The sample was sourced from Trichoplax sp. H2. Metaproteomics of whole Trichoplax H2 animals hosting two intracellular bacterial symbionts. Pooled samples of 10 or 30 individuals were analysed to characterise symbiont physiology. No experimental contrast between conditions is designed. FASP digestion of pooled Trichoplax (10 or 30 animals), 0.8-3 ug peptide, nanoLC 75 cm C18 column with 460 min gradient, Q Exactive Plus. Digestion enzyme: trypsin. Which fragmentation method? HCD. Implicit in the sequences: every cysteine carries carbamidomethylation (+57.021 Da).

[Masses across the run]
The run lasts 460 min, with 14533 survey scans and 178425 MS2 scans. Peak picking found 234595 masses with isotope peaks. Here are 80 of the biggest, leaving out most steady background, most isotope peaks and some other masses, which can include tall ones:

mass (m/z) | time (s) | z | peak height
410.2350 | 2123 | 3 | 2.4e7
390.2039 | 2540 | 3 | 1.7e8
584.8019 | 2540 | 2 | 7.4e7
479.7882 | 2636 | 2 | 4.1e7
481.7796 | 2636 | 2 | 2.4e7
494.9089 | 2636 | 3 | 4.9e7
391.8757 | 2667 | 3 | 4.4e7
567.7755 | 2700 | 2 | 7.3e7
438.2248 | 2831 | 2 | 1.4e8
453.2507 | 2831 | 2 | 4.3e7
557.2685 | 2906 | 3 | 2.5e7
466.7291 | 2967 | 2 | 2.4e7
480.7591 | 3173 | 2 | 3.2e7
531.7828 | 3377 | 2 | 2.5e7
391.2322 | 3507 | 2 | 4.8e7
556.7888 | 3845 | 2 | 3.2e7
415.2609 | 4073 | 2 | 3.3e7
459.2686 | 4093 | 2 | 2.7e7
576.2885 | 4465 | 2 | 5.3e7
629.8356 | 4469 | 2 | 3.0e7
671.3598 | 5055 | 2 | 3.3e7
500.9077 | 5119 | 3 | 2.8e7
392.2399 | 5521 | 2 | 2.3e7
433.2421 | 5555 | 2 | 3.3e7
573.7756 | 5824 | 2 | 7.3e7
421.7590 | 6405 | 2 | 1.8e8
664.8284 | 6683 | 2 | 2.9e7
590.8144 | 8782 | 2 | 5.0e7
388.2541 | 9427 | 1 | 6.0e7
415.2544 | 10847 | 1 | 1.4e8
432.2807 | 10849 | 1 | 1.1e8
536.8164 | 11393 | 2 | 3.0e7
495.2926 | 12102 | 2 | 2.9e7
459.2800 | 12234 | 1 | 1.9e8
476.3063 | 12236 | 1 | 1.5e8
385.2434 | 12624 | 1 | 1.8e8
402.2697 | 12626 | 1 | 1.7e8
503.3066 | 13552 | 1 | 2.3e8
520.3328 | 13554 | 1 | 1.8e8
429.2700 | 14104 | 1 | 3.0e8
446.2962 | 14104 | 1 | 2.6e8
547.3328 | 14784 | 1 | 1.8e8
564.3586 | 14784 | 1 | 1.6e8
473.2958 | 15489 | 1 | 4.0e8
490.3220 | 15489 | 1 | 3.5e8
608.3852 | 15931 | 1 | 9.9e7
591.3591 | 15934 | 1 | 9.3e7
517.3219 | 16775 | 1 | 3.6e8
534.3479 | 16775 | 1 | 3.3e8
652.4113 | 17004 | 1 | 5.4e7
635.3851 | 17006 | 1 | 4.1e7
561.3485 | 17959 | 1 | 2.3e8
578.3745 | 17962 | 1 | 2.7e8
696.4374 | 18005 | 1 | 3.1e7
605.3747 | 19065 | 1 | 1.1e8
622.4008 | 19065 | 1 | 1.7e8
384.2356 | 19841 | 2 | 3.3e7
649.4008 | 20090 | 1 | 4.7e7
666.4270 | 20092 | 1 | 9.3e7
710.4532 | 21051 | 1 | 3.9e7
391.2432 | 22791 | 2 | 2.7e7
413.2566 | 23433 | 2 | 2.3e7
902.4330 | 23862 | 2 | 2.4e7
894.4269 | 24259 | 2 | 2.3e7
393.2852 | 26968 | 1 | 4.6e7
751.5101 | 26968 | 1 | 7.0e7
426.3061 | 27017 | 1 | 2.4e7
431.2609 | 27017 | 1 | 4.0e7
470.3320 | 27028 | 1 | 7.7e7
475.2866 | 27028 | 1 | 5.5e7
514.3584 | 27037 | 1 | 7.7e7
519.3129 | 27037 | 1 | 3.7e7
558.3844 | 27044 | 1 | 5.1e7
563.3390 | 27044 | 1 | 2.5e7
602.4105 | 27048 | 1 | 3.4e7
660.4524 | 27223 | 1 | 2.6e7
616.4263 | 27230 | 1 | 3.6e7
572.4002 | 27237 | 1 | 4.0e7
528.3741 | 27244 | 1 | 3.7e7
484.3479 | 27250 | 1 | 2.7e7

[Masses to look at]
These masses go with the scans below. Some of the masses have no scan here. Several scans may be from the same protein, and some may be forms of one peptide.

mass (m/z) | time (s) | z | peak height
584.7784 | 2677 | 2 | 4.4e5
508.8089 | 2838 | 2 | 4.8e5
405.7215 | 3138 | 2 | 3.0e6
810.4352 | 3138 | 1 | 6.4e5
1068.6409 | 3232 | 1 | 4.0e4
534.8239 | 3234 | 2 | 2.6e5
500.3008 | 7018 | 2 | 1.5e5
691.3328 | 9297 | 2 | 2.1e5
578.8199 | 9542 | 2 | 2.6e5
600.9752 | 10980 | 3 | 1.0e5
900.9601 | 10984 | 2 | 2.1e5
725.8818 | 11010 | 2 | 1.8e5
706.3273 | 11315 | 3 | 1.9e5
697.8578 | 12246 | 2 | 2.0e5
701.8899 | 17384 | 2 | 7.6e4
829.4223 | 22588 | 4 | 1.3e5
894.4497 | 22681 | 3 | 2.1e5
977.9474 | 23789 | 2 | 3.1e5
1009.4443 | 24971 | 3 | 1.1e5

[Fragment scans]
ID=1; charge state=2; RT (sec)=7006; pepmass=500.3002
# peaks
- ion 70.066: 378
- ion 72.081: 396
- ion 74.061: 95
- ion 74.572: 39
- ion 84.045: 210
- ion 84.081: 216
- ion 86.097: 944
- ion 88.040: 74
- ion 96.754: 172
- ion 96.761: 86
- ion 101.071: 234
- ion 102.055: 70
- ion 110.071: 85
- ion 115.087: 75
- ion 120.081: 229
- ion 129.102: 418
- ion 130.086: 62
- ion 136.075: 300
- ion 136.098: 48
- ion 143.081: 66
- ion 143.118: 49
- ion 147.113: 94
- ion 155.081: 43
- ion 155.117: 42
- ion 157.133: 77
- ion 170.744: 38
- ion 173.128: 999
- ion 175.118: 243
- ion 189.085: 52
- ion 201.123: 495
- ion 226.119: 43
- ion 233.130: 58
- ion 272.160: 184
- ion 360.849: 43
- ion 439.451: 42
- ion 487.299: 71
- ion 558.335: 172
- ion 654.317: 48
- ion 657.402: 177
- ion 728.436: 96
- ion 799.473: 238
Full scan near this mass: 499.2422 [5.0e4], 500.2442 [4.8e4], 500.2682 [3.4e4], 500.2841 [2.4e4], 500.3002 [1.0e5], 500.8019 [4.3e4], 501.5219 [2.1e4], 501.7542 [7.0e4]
Peak annotations:
72.081	immonium V
74.061	a1
84.045	immonium Q-NH3
86.097	immonium L/I
101.071	immonium Q
115.087	internal AA-CO
143.081	internal AA
173.128	a2
175.118	y1
201.123	b2
272.160	b3
487.299	y4
558.335	y5
657.402	y6
728.436	y7
799.473	y8
Top candidate: TVAAVAAQLR
Certainty: 99%
From: Sulfide:quinone oxidoreductase, mitochondrial (TRIADDRAFT_49680, B3RLI1, Trichoplax adhaerens)

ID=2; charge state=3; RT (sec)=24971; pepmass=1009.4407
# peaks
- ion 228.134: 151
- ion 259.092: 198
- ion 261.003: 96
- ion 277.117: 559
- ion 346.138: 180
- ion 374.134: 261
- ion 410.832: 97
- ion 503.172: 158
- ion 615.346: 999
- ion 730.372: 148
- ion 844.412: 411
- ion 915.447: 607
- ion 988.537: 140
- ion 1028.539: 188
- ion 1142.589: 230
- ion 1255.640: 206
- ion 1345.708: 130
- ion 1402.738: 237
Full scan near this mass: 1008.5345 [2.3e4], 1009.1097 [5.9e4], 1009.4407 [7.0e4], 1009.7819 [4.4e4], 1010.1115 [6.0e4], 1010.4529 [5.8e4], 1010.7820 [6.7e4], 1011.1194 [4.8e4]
Peak annotations: none
Top candidate: unassigned

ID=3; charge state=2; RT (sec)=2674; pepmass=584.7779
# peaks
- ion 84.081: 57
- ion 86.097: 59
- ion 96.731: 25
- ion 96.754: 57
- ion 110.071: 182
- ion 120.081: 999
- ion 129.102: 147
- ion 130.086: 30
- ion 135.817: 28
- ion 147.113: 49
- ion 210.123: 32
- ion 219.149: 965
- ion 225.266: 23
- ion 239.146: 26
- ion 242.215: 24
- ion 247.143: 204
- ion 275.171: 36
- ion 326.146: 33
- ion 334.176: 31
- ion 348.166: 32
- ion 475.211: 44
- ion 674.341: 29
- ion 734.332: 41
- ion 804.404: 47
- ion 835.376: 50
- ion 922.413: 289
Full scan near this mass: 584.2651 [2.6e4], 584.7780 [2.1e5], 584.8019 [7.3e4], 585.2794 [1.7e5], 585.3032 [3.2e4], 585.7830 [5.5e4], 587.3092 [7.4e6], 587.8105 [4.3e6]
Peak annotations:
84.081	immonium K-NH3
120.081	immonium F
129.102	y1-H2O
130.086	y1-NH3
147.113	y1
219.149	a2
247.143	b2
275.171	y2
334.176	b3
734.332	y6
835.376	y7
922.413	y8
Top candidate: FVSTTDNEQK
Certainty: 99%
From: Calx-beta domain-containing protein (TRIADDRAFT_32198, B3SAK9, Trichoplax adhaerens)

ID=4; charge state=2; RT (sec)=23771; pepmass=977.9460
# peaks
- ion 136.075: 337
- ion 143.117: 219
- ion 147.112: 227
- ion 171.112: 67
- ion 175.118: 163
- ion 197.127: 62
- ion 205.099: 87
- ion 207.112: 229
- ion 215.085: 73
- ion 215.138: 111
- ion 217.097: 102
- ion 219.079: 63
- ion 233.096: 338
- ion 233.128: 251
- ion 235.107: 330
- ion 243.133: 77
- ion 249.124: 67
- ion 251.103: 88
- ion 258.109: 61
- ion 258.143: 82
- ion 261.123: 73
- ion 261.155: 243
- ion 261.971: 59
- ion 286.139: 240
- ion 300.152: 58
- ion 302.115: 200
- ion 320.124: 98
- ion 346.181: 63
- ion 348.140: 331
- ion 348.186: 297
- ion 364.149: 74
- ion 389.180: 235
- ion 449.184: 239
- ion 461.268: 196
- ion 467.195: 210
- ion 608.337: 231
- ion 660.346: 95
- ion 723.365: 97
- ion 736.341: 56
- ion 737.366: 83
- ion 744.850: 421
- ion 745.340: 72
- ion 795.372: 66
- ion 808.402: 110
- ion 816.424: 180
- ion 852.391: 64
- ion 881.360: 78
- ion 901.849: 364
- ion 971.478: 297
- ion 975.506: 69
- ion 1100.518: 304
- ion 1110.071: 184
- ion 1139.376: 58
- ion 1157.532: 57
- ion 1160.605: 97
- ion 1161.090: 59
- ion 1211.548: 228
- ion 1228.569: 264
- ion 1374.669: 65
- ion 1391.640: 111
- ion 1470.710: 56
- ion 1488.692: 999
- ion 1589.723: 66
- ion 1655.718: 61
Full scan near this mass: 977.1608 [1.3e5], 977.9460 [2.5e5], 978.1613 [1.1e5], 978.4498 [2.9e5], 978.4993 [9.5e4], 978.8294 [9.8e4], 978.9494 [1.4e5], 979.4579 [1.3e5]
Peak annotations:
136.075	immonium Y
147.112	y1
205.099	internal MT-CO
207.112	a2
215.085	internal MT-H2O
217.097	b2-H2O
219.079	internal SM
233.096	internal MT
233.128	internal PY-CO
235.107	b2
249.124	internal FT
258.109	internal QE
261.123	internal PY
261.155	y2
302.115	internal SMT-H2O
320.124	internal SMT
348.140	b3-H2O
348.186	y3
364.149	internal FTD
389.180	internal PYQ
449.184	b4-H2O
461.268	y4
467.195	b4
608.337	y5
723.365	y6
736.341	y12-NH3²⁺
744.850	y12²⁺
795.372	y13²⁺
852.391	y14-NH3²⁺
971.478	y8
1100.518	y9
1211.548	y10-NH3
1228.569	y10
1391.640	y11
1488.692	y12
1589.723	y13
Top candidate: FSMTPYQEFTDFLSNK
Certainty: 99%
From: Small ribosomal subunit protein uS5 (TRIADDRAFT_37229, B3RPU7, Trichoplax adhaerens)

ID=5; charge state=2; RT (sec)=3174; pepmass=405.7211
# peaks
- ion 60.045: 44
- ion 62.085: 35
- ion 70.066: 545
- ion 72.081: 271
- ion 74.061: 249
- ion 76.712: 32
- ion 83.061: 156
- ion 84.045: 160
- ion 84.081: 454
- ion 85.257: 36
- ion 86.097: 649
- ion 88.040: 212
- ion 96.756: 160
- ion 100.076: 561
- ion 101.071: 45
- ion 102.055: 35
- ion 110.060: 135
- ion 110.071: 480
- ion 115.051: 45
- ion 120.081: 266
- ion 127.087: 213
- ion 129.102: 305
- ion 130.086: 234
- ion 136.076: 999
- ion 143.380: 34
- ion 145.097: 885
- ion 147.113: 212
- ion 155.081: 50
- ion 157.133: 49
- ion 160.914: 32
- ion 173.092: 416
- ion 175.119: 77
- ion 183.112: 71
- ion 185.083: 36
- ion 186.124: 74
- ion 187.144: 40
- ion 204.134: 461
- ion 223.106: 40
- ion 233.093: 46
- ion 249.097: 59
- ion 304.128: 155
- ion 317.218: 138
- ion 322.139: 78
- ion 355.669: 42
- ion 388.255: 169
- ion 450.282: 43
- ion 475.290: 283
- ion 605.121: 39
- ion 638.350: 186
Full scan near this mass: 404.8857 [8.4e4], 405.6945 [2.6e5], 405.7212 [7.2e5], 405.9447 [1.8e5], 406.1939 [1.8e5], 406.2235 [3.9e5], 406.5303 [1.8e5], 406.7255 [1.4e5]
Peak annotations:
60.045	immonium S
74.061	immonium T
84.081	immonium K-NH3
86.097	immonium L/I
129.102	y1-H2O
130.086	y1-NH3
136.076	immonium Y
145.097	a2
147.113	y1
155.081	b2-H2O
173.092	b2
186.124	y2-H2O
204.134	y2
304.128	internal YSA-H2O
317.218	y3
322.139	internal YSA
388.255	y4
475.290	y5
638.350	y6
Top candidate: ATYSAIGK
Certainty: 99%
From: Small ribosomal subunit protein uS5 (TRIADDRAFT_37229, B3RPU7, Trichoplax adhaerens)

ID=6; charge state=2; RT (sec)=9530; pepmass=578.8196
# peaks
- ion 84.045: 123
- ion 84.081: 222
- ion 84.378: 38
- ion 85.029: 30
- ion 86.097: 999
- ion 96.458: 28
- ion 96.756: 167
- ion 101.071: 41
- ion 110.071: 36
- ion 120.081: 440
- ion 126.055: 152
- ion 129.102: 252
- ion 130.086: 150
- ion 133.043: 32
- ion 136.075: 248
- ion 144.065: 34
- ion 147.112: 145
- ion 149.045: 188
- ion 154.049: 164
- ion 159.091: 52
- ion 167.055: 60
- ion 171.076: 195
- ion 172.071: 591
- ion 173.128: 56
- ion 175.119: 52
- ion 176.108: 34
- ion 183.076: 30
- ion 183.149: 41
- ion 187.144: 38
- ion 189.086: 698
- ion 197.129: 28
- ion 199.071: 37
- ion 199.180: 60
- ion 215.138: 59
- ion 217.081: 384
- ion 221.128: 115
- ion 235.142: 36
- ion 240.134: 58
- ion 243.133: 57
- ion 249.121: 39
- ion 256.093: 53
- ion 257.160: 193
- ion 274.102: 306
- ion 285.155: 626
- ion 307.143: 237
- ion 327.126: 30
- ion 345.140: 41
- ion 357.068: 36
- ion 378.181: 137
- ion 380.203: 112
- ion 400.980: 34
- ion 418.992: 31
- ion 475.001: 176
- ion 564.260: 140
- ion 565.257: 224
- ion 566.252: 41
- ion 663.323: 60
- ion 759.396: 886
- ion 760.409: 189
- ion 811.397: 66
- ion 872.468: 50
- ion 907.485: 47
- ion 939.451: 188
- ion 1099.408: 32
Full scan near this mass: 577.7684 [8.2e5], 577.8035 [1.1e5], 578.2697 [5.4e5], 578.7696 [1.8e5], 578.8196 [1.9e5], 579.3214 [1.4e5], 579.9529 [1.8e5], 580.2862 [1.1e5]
Peak annotations:
84.045	immonium E-H2O
86.097	immonium L/I
172.071	b2
175.119	y1
257.160	a3
285.155	b3
380.203	y7²⁺
759.396	y7
872.468	y8
Top candidate: GNILPLSTGER
Certainty: 85%
From: Calx-beta domain-containing protein (TRIADDRAFT_32198, B3SAK9, Trichoplax adhaerens)
Apparently also in the isolation window: SEGAFVWACK, charge 2, m/z 577.77; its peaks: y1 147.112, b2 217.081, b3 274.102, y2 307.143, b4 345.140, y3 378.181, y4 564.260, y5 663.323

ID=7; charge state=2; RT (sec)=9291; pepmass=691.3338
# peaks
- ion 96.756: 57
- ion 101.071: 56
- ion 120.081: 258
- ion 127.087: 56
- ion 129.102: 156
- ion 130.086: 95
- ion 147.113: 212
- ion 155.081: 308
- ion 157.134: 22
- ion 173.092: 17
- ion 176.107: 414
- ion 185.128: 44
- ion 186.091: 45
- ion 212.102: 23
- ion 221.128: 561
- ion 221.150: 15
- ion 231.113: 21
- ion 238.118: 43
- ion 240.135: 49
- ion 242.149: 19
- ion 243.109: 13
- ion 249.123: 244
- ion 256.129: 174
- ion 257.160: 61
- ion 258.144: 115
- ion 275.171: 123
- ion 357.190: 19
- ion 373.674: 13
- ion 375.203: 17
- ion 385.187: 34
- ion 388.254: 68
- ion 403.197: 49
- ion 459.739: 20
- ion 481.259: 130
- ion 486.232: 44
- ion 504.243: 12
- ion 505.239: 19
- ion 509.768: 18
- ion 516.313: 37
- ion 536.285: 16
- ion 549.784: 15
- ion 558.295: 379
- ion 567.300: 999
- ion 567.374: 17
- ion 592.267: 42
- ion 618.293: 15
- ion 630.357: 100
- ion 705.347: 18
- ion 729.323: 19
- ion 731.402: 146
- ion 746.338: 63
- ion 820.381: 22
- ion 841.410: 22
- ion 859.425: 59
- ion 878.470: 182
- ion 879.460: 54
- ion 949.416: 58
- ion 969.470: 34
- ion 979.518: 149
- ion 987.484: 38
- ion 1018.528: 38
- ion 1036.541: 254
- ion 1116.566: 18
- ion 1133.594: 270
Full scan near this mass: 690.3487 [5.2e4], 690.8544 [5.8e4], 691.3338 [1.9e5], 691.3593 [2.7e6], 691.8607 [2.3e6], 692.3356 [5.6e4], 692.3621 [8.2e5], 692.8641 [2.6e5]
Peak annotations:
120.081	immonium F
157.134	a2
185.128	b2
505.239	y4
592.267	y5
705.347	y6
820.381	y7
859.425	b8-H2O
949.416	y8
Top candidate: IATFEDLSSENR
Certainty: 85%
From: Sulfide:quinone oxidoreductase, mitochondrial (TRIADDRAFT_49680, B3RLI1, Trichoplax adhaerens)
Apparently also in the isolation window: FTPGTFTNQIQK, charge 2, m/z 691.36; its peaks: y1 147.113, b2 249.123, y2 275.171, y3 388.254, b4 403.197, b5 504.243, y4 516.313, y5 630.357, y6 731.402, y7 878.470, y8 979.518, y9 1036.541, y10 1133.594

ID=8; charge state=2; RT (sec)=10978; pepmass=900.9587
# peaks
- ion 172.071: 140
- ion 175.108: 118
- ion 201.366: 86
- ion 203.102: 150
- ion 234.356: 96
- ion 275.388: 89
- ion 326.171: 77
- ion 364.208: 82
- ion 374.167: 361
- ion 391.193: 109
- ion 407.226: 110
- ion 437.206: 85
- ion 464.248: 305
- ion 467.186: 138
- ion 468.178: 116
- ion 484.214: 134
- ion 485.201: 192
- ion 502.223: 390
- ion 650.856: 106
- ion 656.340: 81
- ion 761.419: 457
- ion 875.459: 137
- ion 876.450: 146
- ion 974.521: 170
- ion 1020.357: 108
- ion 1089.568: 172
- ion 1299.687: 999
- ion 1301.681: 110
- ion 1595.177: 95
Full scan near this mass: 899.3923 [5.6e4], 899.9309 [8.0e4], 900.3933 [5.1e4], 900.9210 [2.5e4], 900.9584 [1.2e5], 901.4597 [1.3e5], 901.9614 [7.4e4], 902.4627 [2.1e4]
Peak annotations:
172.071	internal GN
175.108	a2
203.102	b2
326.171	internal PID
374.167	b4
407.226	y3
464.248	y4
484.214	b5-H2O
485.201	b5-NH3
502.223	b5
761.419	y7
875.459	y8
974.521	y9
1299.687	y12
Top candidate: TTGNQPIDVNPSLGPYK
Certainty: 99%
From: Calx-beta domain-containing protein (TRIADDRAFT_32198, B3SAK9, Trichoplax adhaerens)

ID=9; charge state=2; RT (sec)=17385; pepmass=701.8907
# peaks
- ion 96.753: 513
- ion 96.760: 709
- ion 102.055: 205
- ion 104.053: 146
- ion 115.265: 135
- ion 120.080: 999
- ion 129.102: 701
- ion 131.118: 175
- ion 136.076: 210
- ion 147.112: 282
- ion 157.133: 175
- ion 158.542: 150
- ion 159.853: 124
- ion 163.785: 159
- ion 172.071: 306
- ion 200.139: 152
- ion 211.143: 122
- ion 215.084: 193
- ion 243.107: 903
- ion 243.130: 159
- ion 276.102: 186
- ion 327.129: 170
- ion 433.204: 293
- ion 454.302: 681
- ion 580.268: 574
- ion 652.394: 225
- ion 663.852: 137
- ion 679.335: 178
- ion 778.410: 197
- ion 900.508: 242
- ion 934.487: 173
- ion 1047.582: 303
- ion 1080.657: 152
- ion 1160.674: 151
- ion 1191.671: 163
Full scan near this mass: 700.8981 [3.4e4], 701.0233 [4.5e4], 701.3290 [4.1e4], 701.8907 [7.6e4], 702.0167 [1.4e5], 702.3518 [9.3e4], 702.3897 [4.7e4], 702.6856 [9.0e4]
Peak annotations:
120.080	immonium F
129.102	y1-H2O
147.112	y1
172.071	b2
243.107	b3
454.302	y4
652.394	y6
900.508	y8
1047.582	y9
1160.674	y10
Top candidate: GNALFTFPTPPIK
Certainty: 99%
From: Sulfide:quinone oxidoreductase, mitochondrial (TRIADDRAFT_49680, B3RLI1, Trichoplax adhaerens)

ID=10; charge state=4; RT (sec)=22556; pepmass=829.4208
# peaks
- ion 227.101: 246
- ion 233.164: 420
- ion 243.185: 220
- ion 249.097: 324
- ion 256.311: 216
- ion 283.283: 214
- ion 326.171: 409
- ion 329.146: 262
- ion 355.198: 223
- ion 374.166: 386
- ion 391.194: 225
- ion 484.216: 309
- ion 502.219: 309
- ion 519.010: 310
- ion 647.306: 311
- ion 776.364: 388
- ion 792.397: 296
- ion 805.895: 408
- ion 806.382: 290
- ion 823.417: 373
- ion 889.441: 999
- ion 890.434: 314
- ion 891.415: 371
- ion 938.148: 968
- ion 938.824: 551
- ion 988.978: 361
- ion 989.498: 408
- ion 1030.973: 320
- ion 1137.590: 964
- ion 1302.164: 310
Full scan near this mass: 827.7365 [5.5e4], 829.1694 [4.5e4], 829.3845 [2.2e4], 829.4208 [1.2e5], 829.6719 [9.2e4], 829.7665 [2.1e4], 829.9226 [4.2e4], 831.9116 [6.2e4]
Peak annotations:
326.171	internal PID
329.146	internal DVN
355.198	internal PSLG
374.166	b4
484.216	b5-H2O
502.219	b5
647.306	y5
776.364	y6
889.441	y7
938.148	y25³⁺
1137.590	y20²⁺
Top candidate: TTGNQPIDVNPSLGPYKEAEVTIIESHEFK at M+1
Certainty: 60%
From: Calx-beta domain-containing protein (TRIADDRAFT_32198, B3SAK9, Trichoplax adhaerens), if the peptide is right

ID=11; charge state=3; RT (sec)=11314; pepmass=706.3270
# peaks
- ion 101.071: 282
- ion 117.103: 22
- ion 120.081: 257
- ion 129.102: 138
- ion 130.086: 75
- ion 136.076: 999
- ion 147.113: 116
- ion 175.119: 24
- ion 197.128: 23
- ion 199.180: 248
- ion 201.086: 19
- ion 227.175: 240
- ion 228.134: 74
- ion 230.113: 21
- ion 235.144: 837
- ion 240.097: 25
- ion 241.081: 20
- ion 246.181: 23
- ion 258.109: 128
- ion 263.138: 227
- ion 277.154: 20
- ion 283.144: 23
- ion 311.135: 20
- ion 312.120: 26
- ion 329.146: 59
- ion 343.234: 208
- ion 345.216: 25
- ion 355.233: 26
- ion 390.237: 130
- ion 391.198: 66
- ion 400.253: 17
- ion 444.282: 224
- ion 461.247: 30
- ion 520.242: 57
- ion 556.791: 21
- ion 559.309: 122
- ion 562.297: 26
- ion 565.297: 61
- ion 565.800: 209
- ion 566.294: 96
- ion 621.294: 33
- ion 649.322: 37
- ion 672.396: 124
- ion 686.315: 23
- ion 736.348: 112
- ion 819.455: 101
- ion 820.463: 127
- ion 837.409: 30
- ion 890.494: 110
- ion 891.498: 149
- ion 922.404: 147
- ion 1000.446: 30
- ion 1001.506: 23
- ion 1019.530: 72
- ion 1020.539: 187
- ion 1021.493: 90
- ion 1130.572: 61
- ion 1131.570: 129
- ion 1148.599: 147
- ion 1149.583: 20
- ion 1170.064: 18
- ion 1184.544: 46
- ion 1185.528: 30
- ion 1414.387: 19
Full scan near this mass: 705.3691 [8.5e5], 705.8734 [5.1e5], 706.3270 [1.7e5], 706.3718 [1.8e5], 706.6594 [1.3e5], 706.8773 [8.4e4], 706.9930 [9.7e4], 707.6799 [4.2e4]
Peak annotations:
101.071	immonium Q
136.076	immonium Y
175.119	y1
199.180	a2
227.175	b2
228.134	internal AGV
355.233	b3
461.247	y4
562.297	y5
649.322	y6
736.348	y7
837.409	y8
Top candidate: LLQMAGVEDCYTSSTGQTR
Certainty: 90%
From: Small ribosomal subunit protein uS5 (TRIADDRAFT_37229, B3RPU7, Trichoplax adhaerens)
Apparently also in the isolation window: YVQEAFIDTPVK, charge 2, m/z 705.37; its peaks: y1 147.113, y2 246.181, b2 263.138, y3 343.234, b3 391.198, y4 444.282, b4 520.242, y5 559.309, y6 672.396, y7 819.455, y8 890.494

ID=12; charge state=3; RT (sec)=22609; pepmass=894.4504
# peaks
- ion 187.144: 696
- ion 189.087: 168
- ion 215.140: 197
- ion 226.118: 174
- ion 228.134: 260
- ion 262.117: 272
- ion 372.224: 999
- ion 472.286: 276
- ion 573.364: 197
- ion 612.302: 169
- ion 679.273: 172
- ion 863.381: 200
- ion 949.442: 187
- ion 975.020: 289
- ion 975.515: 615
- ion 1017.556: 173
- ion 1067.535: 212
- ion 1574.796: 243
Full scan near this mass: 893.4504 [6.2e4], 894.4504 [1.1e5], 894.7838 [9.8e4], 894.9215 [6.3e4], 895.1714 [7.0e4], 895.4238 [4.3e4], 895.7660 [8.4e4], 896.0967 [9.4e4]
Peak annotations: none
Top candidate: unassigned

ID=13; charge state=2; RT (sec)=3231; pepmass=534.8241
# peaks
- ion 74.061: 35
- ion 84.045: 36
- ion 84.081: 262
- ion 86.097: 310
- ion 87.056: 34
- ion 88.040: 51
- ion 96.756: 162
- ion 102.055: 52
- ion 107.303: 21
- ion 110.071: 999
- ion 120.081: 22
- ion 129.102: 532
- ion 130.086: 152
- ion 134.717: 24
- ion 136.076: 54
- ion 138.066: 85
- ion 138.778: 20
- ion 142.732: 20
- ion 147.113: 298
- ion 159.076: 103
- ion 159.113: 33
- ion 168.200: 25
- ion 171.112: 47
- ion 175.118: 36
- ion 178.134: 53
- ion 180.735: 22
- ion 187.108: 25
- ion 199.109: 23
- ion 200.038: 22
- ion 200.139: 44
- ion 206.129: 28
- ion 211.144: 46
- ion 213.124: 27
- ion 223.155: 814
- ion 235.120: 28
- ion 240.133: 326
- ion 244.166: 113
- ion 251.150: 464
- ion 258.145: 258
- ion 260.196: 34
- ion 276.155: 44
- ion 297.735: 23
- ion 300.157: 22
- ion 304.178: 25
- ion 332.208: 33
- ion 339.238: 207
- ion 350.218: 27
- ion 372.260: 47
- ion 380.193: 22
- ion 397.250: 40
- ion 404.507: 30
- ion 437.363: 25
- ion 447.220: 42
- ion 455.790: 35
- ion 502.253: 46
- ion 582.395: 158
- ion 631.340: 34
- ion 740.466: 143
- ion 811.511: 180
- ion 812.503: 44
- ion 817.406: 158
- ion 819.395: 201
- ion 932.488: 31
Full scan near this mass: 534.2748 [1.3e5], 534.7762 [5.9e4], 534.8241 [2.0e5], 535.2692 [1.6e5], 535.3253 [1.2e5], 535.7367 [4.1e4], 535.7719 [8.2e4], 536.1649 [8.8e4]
Peak annotations:
74.061	immonium T
84.081	immonium K-NH3
86.097	immonium L/I
129.102	y1-H2O
130.086	y1-NH3
147.113	y1
159.076	b2
240.133	b3-H2O
244.166	y2
258.145	b3
339.238	internal PLK
372.260	y3
397.250	y8-H2O²⁺
455.790	y9²⁺
582.395	y5
740.466	y7
811.511	y8
Top candidate: ASVAGTPLKPK
Certainty: 99%
From: Sulfide:quinone oxidoreductase, mitochondrial (TRIADDRAFT_49680, B3RLI1, Trichoplax adhaerens)

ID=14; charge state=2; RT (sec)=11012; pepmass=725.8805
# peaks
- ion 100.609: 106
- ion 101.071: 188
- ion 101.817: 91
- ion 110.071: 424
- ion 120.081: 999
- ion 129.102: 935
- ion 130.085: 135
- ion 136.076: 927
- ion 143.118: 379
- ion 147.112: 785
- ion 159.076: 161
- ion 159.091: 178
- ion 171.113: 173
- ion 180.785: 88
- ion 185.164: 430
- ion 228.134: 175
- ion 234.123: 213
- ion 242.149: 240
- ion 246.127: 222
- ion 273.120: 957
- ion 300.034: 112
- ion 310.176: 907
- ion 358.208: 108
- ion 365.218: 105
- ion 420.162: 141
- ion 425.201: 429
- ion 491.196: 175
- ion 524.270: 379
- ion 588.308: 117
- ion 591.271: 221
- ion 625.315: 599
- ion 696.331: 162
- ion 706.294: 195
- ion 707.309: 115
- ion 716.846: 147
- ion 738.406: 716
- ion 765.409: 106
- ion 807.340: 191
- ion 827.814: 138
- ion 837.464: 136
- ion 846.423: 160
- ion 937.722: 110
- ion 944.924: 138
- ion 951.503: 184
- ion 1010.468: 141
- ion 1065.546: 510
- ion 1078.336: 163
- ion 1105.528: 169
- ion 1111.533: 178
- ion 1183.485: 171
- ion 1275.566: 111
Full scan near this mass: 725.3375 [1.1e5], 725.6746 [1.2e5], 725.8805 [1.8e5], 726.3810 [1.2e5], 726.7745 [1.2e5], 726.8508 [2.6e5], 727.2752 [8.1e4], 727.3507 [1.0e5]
Peak annotations:
129.102	y1-H2O
130.085	y1-NH3
136.076	immonium Y
147.112	y1
159.076	b2
228.134	internal NL
273.120	b3
310.176	y2
425.201	y3
524.270	y4
625.315	y5
696.331	b7-NH3
738.406	y6
837.464	y7
951.503	y8
1065.546	y9
Top candidate: TGNLNNVLTVDYK
Certainty: 99%
From: Calx-beta domain-containing protein (TRIADDRAFT_32198, B3SAK9, Trichoplax adhaerens)

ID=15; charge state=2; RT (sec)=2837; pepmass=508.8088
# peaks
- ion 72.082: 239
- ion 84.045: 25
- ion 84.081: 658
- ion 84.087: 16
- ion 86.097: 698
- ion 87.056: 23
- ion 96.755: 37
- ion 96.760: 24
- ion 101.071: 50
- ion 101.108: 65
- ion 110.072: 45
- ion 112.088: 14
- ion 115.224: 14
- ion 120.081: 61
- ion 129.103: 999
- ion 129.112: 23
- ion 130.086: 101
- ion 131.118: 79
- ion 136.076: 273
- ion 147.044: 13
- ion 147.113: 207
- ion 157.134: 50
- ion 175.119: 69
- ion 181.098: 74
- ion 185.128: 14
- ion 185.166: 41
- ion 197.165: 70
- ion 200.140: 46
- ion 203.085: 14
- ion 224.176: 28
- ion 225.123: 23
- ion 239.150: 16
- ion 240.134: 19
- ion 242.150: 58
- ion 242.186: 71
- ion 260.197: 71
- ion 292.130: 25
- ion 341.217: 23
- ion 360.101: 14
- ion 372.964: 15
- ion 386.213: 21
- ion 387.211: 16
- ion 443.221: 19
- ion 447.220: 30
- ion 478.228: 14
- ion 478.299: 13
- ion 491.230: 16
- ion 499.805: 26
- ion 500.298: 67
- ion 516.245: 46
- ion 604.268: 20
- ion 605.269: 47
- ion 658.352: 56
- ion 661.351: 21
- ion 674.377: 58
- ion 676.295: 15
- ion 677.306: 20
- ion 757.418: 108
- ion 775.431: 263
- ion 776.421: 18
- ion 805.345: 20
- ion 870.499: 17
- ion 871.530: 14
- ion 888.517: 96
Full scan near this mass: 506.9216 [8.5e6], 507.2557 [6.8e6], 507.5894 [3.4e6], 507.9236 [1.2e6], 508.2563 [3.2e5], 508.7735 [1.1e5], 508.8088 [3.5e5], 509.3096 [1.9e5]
Peak annotations:
72.082	immonium V
84.081	immonium K-NH3
86.097	immonium L/I
87.056	immonium N
101.108	a1
129.103	y1-H2O
130.086	y1-NH3
147.113	y1
224.176	b2-H2O
242.186	b2
260.197	y2
499.805	precursor-H2O²⁺
500.298	precursor-NH3²⁺
658.352	b7
674.377	y7
757.418	b8
775.431	y8
870.499	b9
888.517	y9
Top candidate: KLTGSGNVIK
Certainty: 99%
From: Calx-beta domain-containing protein (TRIADDRAFT_32198, B3SAK9, Trichoplax adhaerens)

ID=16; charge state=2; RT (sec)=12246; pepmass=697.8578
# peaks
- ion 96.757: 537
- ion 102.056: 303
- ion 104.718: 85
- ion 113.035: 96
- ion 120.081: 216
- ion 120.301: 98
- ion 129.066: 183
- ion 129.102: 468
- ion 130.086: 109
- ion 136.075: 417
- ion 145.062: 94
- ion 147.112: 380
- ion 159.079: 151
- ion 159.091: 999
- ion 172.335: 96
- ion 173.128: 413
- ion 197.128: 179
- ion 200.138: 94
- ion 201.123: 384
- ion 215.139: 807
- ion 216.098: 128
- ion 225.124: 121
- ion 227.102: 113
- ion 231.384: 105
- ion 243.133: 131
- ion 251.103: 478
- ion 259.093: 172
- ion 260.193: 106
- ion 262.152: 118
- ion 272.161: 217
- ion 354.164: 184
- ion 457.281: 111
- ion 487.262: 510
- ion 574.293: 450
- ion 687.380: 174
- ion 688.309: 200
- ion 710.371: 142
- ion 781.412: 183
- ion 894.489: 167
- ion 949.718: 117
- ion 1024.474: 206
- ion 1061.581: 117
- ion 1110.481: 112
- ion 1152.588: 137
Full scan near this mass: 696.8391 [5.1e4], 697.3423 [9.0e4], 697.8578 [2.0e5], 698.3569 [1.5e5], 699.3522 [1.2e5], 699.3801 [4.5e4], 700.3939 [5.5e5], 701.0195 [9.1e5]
Peak annotations:
102.056	a1
129.102	y1-H2O
130.086	y1-NH3
136.075	immonium Y
147.112	y1
215.139	a2
225.124	b2-H2O
243.133	b2
260.193	y2
272.161	internal LAS
354.164	b3-H2O
710.371	y6
781.412	y7
894.489	y8
1152.588	y10
Top candidate: EIEELASYEALK
Certainty: 99%
From: Calx-beta domain-containing protein (TRIADDRAFT_32198, B3SAK9, Trichoplax adhaerens)

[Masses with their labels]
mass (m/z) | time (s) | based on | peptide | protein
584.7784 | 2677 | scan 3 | FVSTTDNEQK | Calx-beta domain-containing protein (B3SAK9)
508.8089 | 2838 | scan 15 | KLTGSGNVIK | Calx-beta domain-containing protein (B3SAK9)
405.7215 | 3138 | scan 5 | ATYSAIGK | Small ribosomal subunit protein uS5 (B3RPU7)
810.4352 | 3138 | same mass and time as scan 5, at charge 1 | ATYSAIGK | Small ribosomal subunit protein uS5 (B3RPU7)
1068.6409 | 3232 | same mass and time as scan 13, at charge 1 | ASVAGTPLKPK | Sulfide:quinone oxidoreductase, mitochondrial (B3RLI1)
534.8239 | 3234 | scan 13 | ASVAGTPLKPK | Sulfide:quinone oxidoreductase, mitochondrial (B3RLI1)
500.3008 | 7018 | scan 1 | TVAAVAAQLR | Sulfide:quinone oxidoreductase, mitochondrial (B3RLI1)
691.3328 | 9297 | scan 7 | IATFEDLSSENR | Sulfide:quinone oxidoreductase, mitochondrial (B3RLI1)
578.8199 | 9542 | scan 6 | GNILPLSTGER | Calx-beta domain-containing protein (B3SAK9)
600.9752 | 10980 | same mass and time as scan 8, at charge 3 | TTGNQPIDVNPSLGPYK | Calx-beta domain-containing protein (B3SAK9)
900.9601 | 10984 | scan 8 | TTGNQPIDVNPSLGPYK | Calx-beta domain-containing protein (B3SAK9)
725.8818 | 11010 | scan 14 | TGNLNNVLTVDYK | Calx-beta domain-containing protein (B3SAK9)
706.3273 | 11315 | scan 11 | LLQMAGVEDCYTSSTGQTR | Small ribosomal subunit protein uS5 (B3RPU7)
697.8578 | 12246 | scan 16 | EIEELASYEALK | Calx-beta domain-containing protein (B3SAK9)
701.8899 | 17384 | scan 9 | GNALFTFPTPPIK | Sulfide:quinone oxidoreductase, mitochondrial (B3RLI1)
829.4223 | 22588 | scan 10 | TTGNQPIDVNPSLGPYKEAEVTIIESHEFK at M+1 (uncertain) | Calx-beta domain-containing protein (B3SAK9), if the peptide is right
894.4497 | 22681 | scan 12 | unlabelled | -
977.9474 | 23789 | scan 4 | FSMTPYQEFTDFLSNK | Small ribosomal subunit protein uS5 (B3RPU7)
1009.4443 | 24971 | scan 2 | unlabelled | -

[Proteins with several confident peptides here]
- Scans 1, 7, 9 and 13: 4 peptides of Sulfide:quinone oxidoreductase, mitochondrial (TRIADDRAFT_49680, B3RLI1, Trichoplax adhaerens). These scans cover residues 176-188, 260-271, 334-343 and 351-361 of its 445 residues.
- Scans 3, 6, 8, 14, 15 and 16: 6 peptides of Calx-beta domain-containing protein (TRIADDRAFT_32198, B3SAK9, Trichoplax adhaerens). These scans cover residues 78-88, 359-370, 386-395, 445-457, 512-521 and 650-666 of its 927 residues. Scan 10 may belong here too.
- Scans 4, 5 and 11: 3 peptides of Small ribosomal subunit protein uS5 (TRIADDRAFT_37229, B3RPU7, Trichoplax adhaerens). These scans cover residues 202-220, 228-235 and 250-265 of its 277 residues.